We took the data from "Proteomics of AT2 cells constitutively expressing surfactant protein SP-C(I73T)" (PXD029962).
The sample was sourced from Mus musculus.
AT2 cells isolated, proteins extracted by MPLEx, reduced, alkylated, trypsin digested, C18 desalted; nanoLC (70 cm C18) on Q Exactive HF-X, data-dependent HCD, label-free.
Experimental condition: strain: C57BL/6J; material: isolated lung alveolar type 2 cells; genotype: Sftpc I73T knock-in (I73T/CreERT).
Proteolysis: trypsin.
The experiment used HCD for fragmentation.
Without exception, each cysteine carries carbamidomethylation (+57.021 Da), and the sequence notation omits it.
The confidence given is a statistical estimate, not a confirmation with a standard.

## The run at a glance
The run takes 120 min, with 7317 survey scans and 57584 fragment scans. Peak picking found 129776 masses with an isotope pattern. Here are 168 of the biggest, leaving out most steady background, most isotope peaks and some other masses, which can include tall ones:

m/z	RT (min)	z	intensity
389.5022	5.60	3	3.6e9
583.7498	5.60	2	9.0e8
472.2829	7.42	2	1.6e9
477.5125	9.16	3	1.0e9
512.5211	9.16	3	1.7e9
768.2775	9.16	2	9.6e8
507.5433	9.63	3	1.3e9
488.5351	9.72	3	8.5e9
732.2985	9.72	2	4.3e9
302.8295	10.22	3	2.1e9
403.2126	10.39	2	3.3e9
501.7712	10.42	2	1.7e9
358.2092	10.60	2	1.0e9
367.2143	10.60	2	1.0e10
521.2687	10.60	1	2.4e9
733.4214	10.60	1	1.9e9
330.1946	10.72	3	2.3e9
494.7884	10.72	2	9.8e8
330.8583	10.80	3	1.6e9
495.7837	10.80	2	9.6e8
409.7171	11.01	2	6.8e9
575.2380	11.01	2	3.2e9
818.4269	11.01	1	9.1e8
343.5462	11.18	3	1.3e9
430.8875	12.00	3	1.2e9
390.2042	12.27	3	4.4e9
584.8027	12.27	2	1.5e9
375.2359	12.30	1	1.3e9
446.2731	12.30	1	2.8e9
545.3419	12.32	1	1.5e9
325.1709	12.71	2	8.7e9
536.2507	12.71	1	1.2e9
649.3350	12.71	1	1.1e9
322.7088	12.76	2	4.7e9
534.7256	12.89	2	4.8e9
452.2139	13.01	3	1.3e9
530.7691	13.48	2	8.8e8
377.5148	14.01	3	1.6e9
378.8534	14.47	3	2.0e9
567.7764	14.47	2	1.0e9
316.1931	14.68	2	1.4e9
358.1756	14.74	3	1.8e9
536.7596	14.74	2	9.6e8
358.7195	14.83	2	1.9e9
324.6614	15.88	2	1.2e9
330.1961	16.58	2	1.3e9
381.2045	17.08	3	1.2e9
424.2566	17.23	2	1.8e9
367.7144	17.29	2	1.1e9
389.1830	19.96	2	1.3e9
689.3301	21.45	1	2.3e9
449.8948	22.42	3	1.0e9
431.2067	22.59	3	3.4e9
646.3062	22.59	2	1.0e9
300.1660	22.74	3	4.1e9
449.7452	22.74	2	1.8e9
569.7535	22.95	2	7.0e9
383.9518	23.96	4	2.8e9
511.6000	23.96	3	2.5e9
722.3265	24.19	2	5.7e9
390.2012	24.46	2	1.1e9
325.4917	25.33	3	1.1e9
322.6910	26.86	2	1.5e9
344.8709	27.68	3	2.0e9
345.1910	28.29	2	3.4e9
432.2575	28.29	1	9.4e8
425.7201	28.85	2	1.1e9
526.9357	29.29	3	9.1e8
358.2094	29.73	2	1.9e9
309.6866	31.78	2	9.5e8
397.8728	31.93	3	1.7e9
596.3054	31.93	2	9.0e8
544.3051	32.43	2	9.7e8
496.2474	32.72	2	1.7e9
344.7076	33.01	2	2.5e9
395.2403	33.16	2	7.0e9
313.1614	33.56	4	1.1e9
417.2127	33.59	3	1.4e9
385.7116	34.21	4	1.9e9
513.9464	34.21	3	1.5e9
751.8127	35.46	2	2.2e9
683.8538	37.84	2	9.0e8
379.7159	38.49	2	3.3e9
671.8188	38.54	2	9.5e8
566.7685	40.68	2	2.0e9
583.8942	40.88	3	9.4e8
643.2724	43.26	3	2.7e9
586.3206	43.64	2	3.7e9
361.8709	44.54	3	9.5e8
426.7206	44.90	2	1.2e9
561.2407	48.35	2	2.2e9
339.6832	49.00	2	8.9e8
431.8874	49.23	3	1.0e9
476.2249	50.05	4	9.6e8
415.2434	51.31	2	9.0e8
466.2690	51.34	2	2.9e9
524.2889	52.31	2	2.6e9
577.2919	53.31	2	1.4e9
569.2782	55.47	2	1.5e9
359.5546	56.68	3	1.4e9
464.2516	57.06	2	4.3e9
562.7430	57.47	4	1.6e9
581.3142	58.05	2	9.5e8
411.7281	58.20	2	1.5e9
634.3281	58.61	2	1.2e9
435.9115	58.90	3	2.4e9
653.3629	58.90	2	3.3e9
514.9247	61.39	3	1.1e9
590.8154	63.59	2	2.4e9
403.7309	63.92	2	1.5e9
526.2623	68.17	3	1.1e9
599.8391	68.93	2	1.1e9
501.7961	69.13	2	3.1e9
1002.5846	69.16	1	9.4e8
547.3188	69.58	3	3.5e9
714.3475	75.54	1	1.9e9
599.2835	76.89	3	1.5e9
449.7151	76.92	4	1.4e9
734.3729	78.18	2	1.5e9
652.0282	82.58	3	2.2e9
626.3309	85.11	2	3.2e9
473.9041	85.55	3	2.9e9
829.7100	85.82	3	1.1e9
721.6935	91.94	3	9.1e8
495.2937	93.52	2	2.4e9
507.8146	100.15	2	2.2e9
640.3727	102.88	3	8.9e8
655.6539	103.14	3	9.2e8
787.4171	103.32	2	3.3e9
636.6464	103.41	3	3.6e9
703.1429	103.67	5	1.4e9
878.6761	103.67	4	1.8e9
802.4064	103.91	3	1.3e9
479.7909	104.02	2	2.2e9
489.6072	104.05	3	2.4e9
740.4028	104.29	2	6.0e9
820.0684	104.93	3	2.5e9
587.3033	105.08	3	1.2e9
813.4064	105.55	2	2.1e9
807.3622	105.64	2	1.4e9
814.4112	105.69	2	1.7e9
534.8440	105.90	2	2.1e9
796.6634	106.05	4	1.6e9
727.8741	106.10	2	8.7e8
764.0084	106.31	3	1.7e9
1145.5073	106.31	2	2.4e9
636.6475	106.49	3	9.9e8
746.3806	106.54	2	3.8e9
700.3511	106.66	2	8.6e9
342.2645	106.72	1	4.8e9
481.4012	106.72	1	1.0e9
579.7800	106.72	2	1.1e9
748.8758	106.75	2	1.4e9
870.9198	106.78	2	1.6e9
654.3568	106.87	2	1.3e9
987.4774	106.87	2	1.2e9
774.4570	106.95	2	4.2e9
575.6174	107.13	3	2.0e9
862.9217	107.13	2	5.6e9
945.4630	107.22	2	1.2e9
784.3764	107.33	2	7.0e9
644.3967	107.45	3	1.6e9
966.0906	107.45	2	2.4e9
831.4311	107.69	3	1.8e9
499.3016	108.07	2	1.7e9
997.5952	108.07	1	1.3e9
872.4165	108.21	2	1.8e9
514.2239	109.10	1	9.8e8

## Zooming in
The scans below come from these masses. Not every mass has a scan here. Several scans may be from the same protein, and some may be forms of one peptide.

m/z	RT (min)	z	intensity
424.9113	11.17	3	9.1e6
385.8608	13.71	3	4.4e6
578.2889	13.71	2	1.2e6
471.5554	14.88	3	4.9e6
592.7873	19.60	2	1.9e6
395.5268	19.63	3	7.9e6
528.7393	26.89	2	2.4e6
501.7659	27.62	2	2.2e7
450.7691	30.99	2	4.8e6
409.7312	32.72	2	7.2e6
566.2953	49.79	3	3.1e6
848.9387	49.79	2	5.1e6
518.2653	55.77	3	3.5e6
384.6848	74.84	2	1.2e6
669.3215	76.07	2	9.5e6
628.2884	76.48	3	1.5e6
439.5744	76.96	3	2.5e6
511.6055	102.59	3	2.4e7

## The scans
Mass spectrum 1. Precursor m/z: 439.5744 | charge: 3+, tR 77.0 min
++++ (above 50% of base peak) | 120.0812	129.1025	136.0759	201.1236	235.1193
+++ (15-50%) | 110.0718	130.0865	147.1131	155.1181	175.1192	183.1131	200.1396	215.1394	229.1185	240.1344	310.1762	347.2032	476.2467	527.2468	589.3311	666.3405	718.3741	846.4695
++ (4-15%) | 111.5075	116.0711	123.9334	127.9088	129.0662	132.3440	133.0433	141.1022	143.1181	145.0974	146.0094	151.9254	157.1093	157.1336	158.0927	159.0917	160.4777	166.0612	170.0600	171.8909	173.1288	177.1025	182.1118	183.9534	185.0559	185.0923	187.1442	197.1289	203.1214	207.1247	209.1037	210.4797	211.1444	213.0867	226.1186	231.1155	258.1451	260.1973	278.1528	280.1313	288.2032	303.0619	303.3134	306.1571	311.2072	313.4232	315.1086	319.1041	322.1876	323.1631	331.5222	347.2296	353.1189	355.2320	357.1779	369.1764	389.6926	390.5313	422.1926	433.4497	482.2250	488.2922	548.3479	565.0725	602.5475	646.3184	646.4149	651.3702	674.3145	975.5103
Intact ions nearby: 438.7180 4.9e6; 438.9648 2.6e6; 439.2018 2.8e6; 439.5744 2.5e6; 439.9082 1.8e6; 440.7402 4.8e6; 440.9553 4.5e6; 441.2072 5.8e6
Possible peptides:
* IDLEKELETAR (prob. 0.99)
Source protein: IQ domain-containing protein E (Iqce, Q6PCQ0)
Fragment matches: {"175.1192": "y1", "347.2032": "y3", "476.2467": "y4", "589.3311": "y5", "718.3741": "y6", "846.4695": "y7", "975.5103": "y8", "229.1185": "b2", "157.1093": "y1-H2O", "158.0927": "y1-NH3", "201.1236": "a2"}

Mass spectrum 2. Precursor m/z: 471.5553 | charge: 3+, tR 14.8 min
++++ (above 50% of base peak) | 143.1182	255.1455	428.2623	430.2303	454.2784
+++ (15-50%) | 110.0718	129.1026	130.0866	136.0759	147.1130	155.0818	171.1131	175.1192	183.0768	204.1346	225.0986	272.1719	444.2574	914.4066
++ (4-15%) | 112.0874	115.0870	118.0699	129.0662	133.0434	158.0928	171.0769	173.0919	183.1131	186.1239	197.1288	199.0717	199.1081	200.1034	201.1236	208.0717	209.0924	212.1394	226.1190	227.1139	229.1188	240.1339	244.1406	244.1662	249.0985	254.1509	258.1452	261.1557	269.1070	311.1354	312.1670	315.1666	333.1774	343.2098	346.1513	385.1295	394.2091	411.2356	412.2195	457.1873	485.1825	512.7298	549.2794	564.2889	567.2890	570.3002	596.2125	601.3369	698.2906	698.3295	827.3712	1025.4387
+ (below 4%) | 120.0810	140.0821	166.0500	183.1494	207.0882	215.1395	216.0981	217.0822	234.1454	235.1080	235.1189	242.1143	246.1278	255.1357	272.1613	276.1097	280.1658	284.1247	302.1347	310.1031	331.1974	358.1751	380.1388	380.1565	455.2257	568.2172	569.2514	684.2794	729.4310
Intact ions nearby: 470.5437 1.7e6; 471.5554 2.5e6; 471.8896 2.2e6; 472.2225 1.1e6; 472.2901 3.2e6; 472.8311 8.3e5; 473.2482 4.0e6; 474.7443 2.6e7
Possible peptides:
* AVEAQSEMHPEGK (prob. 0.99)
Source protein: Unconventional myosin-Va (Myo5c, E9Q1F5)
Fragment matches: {"147.1130": "y1", "204.1346": "y2", "333.1774": "y3", "430.2303": "y4", "567.2890": "y5", "698.3295": "y6", "827.3712": "y7", "914.4066": "y8", "171.1131": "b2", "129.1026": "y1-H2O", "130.0866": "y1-NH3", "186.1239": "y2-H2O", "315.1666": "y3-H2O", "412.2195": "y4-H2O", "549.2794": "y5-H2O", "1025.4387": "y9-NH3", "512.7298": "y9-H2O++", "569.2514": "b6-NH3", "143.1182": "a2", "272.1613": "a3", "284.1247": "int PEG", "485.1825": "int SEMH", "110.0718": "imm H"}

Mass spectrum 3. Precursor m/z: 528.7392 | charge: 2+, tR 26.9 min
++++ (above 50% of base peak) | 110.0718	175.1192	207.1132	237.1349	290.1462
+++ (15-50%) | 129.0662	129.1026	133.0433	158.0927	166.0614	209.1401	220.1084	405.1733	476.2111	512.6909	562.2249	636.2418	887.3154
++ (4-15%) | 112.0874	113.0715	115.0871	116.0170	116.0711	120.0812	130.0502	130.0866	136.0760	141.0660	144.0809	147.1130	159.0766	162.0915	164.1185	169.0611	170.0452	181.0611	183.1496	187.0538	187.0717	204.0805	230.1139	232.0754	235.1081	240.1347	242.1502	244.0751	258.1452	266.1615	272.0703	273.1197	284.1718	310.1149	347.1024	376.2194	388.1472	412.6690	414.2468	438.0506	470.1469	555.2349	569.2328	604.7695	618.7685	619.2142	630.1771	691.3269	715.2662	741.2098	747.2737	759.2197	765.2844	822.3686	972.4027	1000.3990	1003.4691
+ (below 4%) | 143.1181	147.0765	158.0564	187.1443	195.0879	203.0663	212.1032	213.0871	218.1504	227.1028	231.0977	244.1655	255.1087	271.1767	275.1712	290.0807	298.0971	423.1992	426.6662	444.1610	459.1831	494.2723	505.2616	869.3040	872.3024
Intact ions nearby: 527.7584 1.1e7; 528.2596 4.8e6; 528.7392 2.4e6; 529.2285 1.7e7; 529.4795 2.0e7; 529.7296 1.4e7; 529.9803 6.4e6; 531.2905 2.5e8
Possible peptides:
* SFMGEETQK (prob. 0.90)
Source protein: SEC14-like protein 4 (Sec14l4, Q8R0F9)
Fragment matches: {"147.1130": "y1", "275.1712": "y2", "376.2194": "y3", "505.2616": "y4", "691.3269": "y6", "822.3686": "y7", "235.1081": "b2", "129.1026": "y1-H2O", "130.0866": "y1-NH3", "258.1452": "y2-NH3", "476.2111": "y8-H2O++", "207.1132": "a2", "120.0812": "imm F"}
Probable second peptide in the scan: VHKECCHGDLLECADDR, charge 4, m/z 529.23; its peaks: y1 175.1192, b2 237.1349, y2 290.1462, y3 405.1733, b4 494.2723, y5 636.2418, y6 765.2844

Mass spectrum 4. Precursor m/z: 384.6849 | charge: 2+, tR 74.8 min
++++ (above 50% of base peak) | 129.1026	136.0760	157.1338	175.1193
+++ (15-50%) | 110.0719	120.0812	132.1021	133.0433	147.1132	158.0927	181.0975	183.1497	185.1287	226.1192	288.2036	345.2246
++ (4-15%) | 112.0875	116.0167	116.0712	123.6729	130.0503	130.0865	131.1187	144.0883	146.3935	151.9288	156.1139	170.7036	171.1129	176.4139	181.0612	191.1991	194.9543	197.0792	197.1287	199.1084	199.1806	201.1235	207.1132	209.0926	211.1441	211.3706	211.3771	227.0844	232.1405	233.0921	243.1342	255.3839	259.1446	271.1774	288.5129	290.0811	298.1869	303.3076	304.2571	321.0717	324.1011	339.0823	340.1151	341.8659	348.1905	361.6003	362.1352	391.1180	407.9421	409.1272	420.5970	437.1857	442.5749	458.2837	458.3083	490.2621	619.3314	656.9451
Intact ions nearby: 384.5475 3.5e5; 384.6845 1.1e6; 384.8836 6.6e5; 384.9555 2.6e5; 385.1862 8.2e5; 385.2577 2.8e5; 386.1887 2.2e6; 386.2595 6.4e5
Possible peptides: none found

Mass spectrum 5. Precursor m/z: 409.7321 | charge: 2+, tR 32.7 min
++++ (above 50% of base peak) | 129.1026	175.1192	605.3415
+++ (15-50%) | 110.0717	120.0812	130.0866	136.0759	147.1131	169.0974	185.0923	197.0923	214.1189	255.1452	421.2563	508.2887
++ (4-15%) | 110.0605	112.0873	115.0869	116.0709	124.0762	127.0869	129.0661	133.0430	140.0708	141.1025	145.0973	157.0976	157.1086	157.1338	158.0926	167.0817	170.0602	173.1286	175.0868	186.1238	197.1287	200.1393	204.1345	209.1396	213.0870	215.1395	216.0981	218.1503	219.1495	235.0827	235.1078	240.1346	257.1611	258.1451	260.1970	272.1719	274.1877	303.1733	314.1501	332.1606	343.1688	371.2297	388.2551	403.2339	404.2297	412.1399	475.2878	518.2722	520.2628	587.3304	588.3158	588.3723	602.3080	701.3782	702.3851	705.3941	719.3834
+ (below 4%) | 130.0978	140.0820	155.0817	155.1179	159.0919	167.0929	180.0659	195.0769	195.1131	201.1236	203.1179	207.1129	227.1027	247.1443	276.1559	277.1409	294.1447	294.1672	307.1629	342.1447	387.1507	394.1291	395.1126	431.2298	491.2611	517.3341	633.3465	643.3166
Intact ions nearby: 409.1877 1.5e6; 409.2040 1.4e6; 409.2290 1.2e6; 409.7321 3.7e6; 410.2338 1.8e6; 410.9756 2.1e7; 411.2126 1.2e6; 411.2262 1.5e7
Possible peptides:
* VNPSFVR (prob. 0.99)
Source protein: Unconventional myosin-Va (Myo5c, E9Q1F5)
Fragment matches: {"175.1192": "y1", "274.1877": "y2", "421.2563": "y3", "508.2887": "y4", "605.3415": "y5", "303.1733": "y5++", "719.3834": "y6", "214.1189": "b2", "157.1086": "y1-H2O", "158.0926": "y1-NH3", "257.1611": "y2-NH3", "404.2297": "y3-NH3", "491.2611": "y4-NH3", "587.3304": "y5-H2O", "588.3158": "y5-NH3", "294.1672": "y5-H2O++", "701.3782": "y6-H2O", "197.0923": "b2-NH3", "294.1447": "b3-NH3", "186.1238": "a2", "314.1501": "int PSF-H2O", "332.1606": "int PSF", "431.2298": "int PSFV", "112.0873": "imm R-NH3", "120.0812": "imm F"}

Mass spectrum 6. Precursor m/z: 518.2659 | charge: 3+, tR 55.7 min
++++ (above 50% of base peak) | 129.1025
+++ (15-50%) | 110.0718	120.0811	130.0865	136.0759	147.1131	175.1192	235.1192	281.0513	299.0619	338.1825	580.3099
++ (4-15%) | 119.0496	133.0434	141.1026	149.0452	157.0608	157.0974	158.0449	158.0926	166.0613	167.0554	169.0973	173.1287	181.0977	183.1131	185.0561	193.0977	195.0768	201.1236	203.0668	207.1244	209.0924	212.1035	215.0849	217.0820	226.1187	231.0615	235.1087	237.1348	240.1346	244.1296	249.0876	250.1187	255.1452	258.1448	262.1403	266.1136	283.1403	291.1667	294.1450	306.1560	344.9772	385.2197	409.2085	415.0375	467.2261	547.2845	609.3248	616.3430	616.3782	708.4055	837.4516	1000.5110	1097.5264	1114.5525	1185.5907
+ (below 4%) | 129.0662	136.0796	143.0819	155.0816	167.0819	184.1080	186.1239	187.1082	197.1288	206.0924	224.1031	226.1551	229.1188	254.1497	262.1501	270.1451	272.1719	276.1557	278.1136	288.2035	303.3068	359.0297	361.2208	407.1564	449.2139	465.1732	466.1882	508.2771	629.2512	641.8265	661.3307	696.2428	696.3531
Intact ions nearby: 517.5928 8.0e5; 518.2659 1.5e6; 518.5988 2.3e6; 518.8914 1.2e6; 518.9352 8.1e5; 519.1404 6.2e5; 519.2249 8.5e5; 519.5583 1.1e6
Possible peptides:
* GVNPANYEKLEYR (prob. 0.99)
Source protein: ADP-ribosylhydrolase ARH1 (Adprh, P54923)
Fragment matches: {"175.1192": "y1", "338.1825": "y2", "467.2261": "y3", "580.3099": "y4", "708.4055": "y5", "837.4516": "y6", "1000.5110": "y7", "1114.5525": "y8", "1185.5907": "y9", "641.8265": "y10++", "157.0974": "b2", "158.0926": "y1-NH3", "449.2139": "y3-H2O", "1097.5264": "y8-NH3", "129.1025": "a2", "283.1403": "int NPA", "407.1564": "int NYE", "136.0759": "imm Y"}
Probable second peptide in the scan: DDPHACYSTVFDK, charge 3, m/z 518.89; its peaks: y1 147.1131, b2 231.0615, y2 262.1403, y3 409.2085, b4 465.1732, y4 508.2771, y5 609.3248, b6 696.2428, y6 696.3531

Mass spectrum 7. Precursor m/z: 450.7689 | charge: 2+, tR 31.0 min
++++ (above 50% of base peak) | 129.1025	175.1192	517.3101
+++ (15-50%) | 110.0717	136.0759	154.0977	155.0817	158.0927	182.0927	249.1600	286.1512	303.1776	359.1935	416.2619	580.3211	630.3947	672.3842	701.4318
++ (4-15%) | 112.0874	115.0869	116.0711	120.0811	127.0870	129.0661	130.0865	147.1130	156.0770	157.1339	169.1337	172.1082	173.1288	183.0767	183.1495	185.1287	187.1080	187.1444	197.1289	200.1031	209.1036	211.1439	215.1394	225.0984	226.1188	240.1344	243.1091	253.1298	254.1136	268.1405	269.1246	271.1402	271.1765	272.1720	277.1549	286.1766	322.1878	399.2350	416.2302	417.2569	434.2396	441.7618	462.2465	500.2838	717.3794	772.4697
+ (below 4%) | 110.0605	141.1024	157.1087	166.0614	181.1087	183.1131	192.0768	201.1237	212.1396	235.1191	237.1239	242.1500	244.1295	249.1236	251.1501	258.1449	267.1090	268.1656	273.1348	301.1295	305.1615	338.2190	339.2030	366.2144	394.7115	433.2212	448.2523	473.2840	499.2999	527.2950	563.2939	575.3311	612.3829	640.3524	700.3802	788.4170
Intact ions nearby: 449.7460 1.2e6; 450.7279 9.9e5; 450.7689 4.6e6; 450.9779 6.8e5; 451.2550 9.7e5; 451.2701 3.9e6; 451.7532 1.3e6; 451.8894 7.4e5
Possible peptides:
* QAALTIQR (prob. 0.99)
Source protein: Unconventional myosin-Va (Myo5c, E9Q1F5)
Fragment matches: {"175.1192": "y1", "303.1776": "y2", "416.2619": "y3", "517.3101": "y4", "630.3947": "y5", "701.4318": "y6", "772.4697": "y7", "200.1031": "b2", "271.1402": "b3", "157.1087": "y1-H2O", "158.0927": "y1-NH3", "286.1512": "y2-NH3", "399.2350": "y3-NH3", "499.2999": "y4-H2O", "500.2838": "y4-NH3", "612.3829": "y5-H2O", "182.0927": "b2-H2O", "183.0767": "b2-NH3", "253.1298": "b3-H2O", "254.1136": "b3-NH3", "366.2144": "b4-H2O", "172.1082": "a2", "441.7618": "prec-H2O++", "157.1339": "int AL-CO", "185.1287": "int AL", "187.1444": "int LT-CO", "197.1289": "int LT-H2O", "215.1394": "int LT", "242.1500": "int IQ", "268.1656": "int ALT-H2O", "286.1766": "int ALT", "112.0874": "imm R-NH3"}

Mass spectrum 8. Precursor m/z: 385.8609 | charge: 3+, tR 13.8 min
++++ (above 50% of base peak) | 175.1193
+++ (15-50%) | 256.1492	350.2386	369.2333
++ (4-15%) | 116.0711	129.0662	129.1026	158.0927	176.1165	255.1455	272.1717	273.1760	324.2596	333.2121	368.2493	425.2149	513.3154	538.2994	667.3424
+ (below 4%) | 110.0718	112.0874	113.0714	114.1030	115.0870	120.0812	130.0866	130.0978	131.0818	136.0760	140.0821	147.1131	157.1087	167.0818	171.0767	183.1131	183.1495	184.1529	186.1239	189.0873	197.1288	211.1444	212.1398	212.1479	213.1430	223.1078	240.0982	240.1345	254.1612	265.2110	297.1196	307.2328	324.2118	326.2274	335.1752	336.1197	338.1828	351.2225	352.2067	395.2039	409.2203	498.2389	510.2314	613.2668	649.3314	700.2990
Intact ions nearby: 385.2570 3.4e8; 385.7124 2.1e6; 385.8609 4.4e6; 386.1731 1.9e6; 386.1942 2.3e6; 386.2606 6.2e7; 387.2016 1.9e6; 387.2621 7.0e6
Possible peptides:
* TDSGKEISYR (prob. 0.98)
Source protein: Sulfide:quinone oxidoreductase, mitochondrial (Sqor, Q9R112)
Fragment matches: {"175.1193": "y1", "338.1828": "y2", "425.2149": "y3", "538.2994": "y4", "667.3424": "y5", "157.1087": "y1-H2O", "158.0927": "y1-NH3", "649.3314": "y5-H2O", "189.0873": "a2", "112.0874": "imm R-NH3", "136.0760": "imm Y"}

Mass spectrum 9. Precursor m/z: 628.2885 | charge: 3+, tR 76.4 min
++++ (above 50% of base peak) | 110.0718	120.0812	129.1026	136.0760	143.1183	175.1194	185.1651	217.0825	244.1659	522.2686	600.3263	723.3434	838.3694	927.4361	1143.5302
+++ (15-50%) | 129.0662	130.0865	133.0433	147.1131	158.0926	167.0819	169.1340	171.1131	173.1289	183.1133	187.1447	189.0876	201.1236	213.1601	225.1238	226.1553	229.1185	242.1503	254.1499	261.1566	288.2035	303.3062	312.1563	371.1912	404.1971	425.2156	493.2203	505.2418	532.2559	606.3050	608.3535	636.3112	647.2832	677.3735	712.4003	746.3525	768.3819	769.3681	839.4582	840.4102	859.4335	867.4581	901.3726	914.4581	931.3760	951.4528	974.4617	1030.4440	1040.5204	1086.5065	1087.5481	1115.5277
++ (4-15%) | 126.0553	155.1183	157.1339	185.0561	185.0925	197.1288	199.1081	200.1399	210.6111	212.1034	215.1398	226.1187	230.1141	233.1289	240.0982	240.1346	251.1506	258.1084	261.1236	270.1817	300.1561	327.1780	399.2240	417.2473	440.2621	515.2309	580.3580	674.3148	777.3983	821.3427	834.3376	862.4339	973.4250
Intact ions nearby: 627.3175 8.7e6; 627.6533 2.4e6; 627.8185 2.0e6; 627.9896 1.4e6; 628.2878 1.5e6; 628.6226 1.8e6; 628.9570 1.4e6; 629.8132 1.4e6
Possible peptides:
* IQEMSDEVLDSNPYSR (prob. 0.99)
Source protein: Ubiquitin-like modifier-activating enzyme 5 (Uba5, Q8VE47)
Fragment matches: {"175.1194": "y1", "425.2156": "y3", "522.2686": "y4", "636.3112": "y5", "723.3434": "y6", "838.3694": "y7", "951.4528": "y8", "242.1503": "b2", "371.1912": "b3", "158.0926": "y1-NH3", "505.2418": "y4-NH3", "225.1238": "b2-NH3", "136.0760": "imm Y"}

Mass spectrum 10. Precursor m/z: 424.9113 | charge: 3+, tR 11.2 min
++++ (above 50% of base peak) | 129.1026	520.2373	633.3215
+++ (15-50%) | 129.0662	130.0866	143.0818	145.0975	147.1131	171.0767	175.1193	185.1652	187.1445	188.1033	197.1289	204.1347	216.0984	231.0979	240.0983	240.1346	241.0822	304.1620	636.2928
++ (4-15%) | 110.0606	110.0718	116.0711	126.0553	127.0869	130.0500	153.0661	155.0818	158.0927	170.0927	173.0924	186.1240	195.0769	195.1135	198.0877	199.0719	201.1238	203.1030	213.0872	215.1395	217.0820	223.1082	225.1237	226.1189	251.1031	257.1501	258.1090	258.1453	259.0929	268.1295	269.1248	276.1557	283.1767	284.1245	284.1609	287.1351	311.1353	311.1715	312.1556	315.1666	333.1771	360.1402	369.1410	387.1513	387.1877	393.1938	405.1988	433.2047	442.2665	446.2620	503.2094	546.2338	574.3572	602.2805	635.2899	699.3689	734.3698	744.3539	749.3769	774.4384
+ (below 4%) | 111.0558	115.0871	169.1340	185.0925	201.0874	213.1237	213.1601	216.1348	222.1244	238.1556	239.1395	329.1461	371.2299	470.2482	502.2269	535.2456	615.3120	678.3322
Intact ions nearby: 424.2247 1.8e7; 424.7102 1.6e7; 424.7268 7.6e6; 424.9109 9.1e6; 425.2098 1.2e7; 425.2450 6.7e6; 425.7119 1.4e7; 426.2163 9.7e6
Possible peptides:
* LKEQAEKIEGK (prob. 0.90)
Source protein: Unconventional myosin-Va (Myo5c, E9Q1F5)
Fragment matches: {"147.1131": "y1", "204.1347": "y2", "333.1771": "y3", "446.2620": "y4", "574.3572": "y5", "774.4384": "y7", "371.2299": "b3", "699.3689": "b6", "129.1026": "y1-H2O", "130.0866": "y1-NH3", "186.1240": "y2-H2O", "315.1666": "y3-H2O"}

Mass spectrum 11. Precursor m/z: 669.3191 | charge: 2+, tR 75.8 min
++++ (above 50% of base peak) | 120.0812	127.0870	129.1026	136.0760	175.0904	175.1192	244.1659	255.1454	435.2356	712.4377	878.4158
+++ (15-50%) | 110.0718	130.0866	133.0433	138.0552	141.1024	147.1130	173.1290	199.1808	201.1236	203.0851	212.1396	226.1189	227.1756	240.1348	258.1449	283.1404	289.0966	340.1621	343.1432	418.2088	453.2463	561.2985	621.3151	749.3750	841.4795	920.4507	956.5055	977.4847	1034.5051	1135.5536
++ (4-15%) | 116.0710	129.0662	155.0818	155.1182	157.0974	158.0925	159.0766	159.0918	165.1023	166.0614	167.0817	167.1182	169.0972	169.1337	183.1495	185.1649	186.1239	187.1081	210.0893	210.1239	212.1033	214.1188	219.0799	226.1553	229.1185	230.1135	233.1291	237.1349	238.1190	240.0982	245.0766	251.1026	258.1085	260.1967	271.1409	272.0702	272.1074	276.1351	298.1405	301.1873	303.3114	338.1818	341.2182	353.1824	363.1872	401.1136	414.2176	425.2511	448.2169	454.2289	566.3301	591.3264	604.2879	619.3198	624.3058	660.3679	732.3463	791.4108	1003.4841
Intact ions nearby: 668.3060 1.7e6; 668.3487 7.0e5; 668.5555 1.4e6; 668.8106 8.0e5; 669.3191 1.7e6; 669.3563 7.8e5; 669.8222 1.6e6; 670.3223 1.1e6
Possible peptides:
* AMTGVEQWPYR (prob. 0.99)
Source protein: T-complex protein 1 subunit gamma (Cct3, P80318)
Fragment matches: {"175.1192": "y1", "338.1818": "y2", "435.2356": "y3", "621.3151": "y4", "749.3750": "y5", "878.4158": "y6", "977.4847": "y7", "1034.5051": "y8", "1135.5536": "y9", "203.0851": "b2", "158.0925": "y1-NH3", "418.2088": "y3-NH3", "604.2879": "y4-NH3", "732.3463": "y5-NH3", "343.1432": "b4-H2O", "175.0904": "a2", "276.1351": "a3", "240.1348": "int TGV-H2O", "258.1449": "int TGV", "136.0760": "imm Y", "159.0918": "imm W"}

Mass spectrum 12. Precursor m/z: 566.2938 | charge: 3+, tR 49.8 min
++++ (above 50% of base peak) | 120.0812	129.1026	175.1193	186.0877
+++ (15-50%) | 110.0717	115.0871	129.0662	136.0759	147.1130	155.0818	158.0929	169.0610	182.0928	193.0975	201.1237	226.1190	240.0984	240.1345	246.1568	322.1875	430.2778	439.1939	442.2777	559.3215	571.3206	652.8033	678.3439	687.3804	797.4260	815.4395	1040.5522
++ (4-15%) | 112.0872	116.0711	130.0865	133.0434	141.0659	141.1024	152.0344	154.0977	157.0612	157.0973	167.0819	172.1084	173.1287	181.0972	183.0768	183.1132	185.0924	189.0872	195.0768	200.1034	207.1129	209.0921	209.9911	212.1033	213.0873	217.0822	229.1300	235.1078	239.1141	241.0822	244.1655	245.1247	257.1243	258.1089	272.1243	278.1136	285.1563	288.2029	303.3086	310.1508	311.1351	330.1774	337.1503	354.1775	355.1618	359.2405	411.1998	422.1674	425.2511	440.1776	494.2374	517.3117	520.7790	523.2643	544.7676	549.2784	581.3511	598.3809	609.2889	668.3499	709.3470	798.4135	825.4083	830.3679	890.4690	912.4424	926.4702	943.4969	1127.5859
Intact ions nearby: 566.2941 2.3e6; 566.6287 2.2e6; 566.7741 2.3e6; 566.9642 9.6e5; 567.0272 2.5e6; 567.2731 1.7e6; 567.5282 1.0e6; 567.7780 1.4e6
Possible peptides:
* GQVGDLSPQQQEALAR (prob. 0.99)
Source protein: SEC14-like protein 4 (Sec14l4, Q8R0F9)
Fragment matches: {"175.1193": "y1", "246.1568": "y2", "359.2405": "y3", "430.2778": "y4", "559.3215": "y5", "687.3804": "y6", "815.4395": "y7", "943.4969": "y8", "1040.5522": "y9", "520.7790": "y9++", "1127.5859": "y10", "678.3439": "y12++", "186.0877": "b2", "285.1563": "b3", "229.1300": "y2-NH3", "797.4260": "y7-H2O", "798.4135": "y7-NH3", "926.4702": "y8-NH3", "169.0610": "b2-NH3", "439.1939": "b5-H2O", "440.1776": "b5-NH3", "158.0929": "a2", "272.1243": "int VGD", "354.1775": "int PQQ", "112.0872": "imm R-NH3"}

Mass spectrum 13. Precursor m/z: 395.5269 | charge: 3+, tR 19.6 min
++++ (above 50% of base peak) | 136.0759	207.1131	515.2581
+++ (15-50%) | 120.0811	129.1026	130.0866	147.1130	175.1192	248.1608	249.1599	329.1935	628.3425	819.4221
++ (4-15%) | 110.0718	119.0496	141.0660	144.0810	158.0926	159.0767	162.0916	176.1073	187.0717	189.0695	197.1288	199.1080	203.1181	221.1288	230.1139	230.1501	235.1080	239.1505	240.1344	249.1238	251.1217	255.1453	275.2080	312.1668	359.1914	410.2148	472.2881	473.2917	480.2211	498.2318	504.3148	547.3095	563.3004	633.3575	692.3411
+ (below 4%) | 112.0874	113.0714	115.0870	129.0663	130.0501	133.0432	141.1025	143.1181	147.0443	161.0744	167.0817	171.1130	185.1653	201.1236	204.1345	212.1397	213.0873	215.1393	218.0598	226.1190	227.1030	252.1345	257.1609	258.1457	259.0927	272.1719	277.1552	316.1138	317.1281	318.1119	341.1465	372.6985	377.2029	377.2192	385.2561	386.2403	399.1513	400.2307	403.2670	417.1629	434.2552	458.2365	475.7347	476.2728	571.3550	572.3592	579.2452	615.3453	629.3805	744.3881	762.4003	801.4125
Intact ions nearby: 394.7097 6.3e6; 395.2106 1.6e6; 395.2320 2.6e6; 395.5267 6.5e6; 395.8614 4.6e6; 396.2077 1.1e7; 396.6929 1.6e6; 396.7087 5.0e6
Against scan 3, this peptide measures about 128.10 Da heavier. Shared peaks include scan 3's b2 and y1. Shifted by that mass: that scan's y2 to 403.2670 (y3 here), y3 to 504.3148 (y4 here), y4 to 633.3575 (y5 here), y6 to 819.4221 (y7 here).
Possible peptides:
* SFMGEETQKK (prob. 0.99)
Source protein: SEC14-like protein 4 (Sec14l4, Q8R0F9)
Fragment matches: {"147.1130": "y1", "275.2080": "y2", "403.2670": "y3", "504.3148": "y4", "633.3575": "y5", "762.4003": "y6", "819.4221": "y7", "410.2148": "y7++", "475.7347": "y8++", "235.1080": "b2", "129.1026": "y1-H2O", "130.0866": "y1-NH3", "385.2561": "y3-H2O", "386.2403": "y3-NH3", "615.3453": "y5-H2O", "744.3881": "y6-H2O", "372.6985": "y6-H2O++", "801.4125": "y7-H2O", "207.1131": "a2", "316.1138": "int GEE", "318.1119": "int MGE", "417.1629": "int GEET", "120.0811": "imm F"}

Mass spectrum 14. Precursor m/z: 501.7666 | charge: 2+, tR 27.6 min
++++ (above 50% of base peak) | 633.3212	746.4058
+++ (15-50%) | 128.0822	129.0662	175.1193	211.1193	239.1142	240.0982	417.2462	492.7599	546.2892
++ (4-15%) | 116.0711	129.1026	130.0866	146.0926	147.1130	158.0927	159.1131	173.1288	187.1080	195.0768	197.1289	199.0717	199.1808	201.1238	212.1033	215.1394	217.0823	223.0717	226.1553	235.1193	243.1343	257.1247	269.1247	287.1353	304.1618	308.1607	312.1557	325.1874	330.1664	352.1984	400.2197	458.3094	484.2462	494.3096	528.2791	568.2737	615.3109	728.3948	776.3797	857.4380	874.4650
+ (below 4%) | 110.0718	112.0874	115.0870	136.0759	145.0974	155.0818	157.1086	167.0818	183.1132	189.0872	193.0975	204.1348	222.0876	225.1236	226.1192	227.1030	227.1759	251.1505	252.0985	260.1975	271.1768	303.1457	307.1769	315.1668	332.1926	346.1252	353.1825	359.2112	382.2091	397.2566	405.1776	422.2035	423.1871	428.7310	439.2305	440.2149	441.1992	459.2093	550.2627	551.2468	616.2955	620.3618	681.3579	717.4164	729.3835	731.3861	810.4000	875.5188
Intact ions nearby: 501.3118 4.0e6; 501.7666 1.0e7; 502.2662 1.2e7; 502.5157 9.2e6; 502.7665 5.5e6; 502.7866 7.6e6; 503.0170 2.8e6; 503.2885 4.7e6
Possible peptides:
* QQISELER (prob. 0.99)
Source protein: Unconventional myosin-Va (Myo5c, E9Q1F5)
Fragment matches: {"175.1193": "y1", "304.1618": "y2", "417.2462": "y3", "546.2892": "y4", "633.3212": "y5", "746.4058": "y6", "874.4650": "y7", "257.1247": "b2", "157.1086": "y1-H2O", "158.0927": "y1-NH3", "287.1353": "y2-NH3", "400.2197": "y3-NH3", "528.2791": "y4-H2O", "615.3109": "y5-H2O", "616.2955": "y5-NH3", "308.1607": "y5-H2O++", "728.3948": "y6-H2O", "729.3835": "y6-NH3", "857.4380": "y7-NH3", "428.7310": "y7-H2O++", "239.1142": "b2-H2O", "240.0982": "b2-NH3", "352.1984": "b3-H2O", "353.1825": "b3-NH3", "439.2305": "b4-H2O", "440.2149": "b4-NH3", "568.2737": "b5-H2O", "681.3579": "b6-H2O", "810.4000": "b7-H2O", "492.7599": "prec-H2O++", "173.1288": "int IS-CO", "183.1132": "int IS-H2O", "189.0872": "int SE-CO", "199.0717": "int SE-H2O", "201.1238": "int IS", "215.1394": "int EL-CO", "217.0823": "int SE", "225.1236": "int EL-H2O", "243.1343": "int EL", "312.1557": "int ISE-H2O", "330.1664": "int ISE", "459.2093": "int SELE", "112.0874": "imm R-NH3"}

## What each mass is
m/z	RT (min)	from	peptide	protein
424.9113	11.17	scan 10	LKEQAEKIEGK	Myo5c
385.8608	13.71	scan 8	TDSGKEISYR	Sqor
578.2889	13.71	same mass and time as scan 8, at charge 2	TDSGKEISYR	Sqor
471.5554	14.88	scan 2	AVEAQSEMHPEGK	Myo5c
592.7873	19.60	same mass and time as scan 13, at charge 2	SFMGEETQKK	Sec14l4
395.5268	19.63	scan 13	SFMGEETQKK	Sec14l4
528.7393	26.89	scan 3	SFMGEETQK	Sec14l4
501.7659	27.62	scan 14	QQISELER	Myo5c
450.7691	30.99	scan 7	QAALTIQR	Myo5c
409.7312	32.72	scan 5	VNPSFVR	Myo5c
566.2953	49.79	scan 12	GQVGDLSPQQQEALAR	Sec14l4
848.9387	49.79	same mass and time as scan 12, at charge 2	GQVGDLSPQQQEALAR	Sec14l4
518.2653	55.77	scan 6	GVNPANYEKLEYR	Adprh
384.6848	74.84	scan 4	unassigned	-
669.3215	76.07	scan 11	AMTGVEQWPYR	Cct3
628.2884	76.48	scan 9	IQEMSDEVLDSNPYSR	Uba5
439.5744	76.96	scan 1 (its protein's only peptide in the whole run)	IDLEKELETAR	Iqce (rests on one peptide)
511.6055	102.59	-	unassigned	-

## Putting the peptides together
- Scans 2, 5, 7, 10 and 14: 5 peptides of Unconventional myosin-Va (Myo5c, E9Q1F5). These scans cover residues 781-788, 1216-1223, 1232-1242, 1263-1275 and 1683-1689 of its 1742 residues.
- Scans 3, 12 and 13: 3 peptides of SEC14-like protein 4 (Sec14l4, Q8R0F9). These scans cover residues 3-18 and 207-216 of its 403 residues.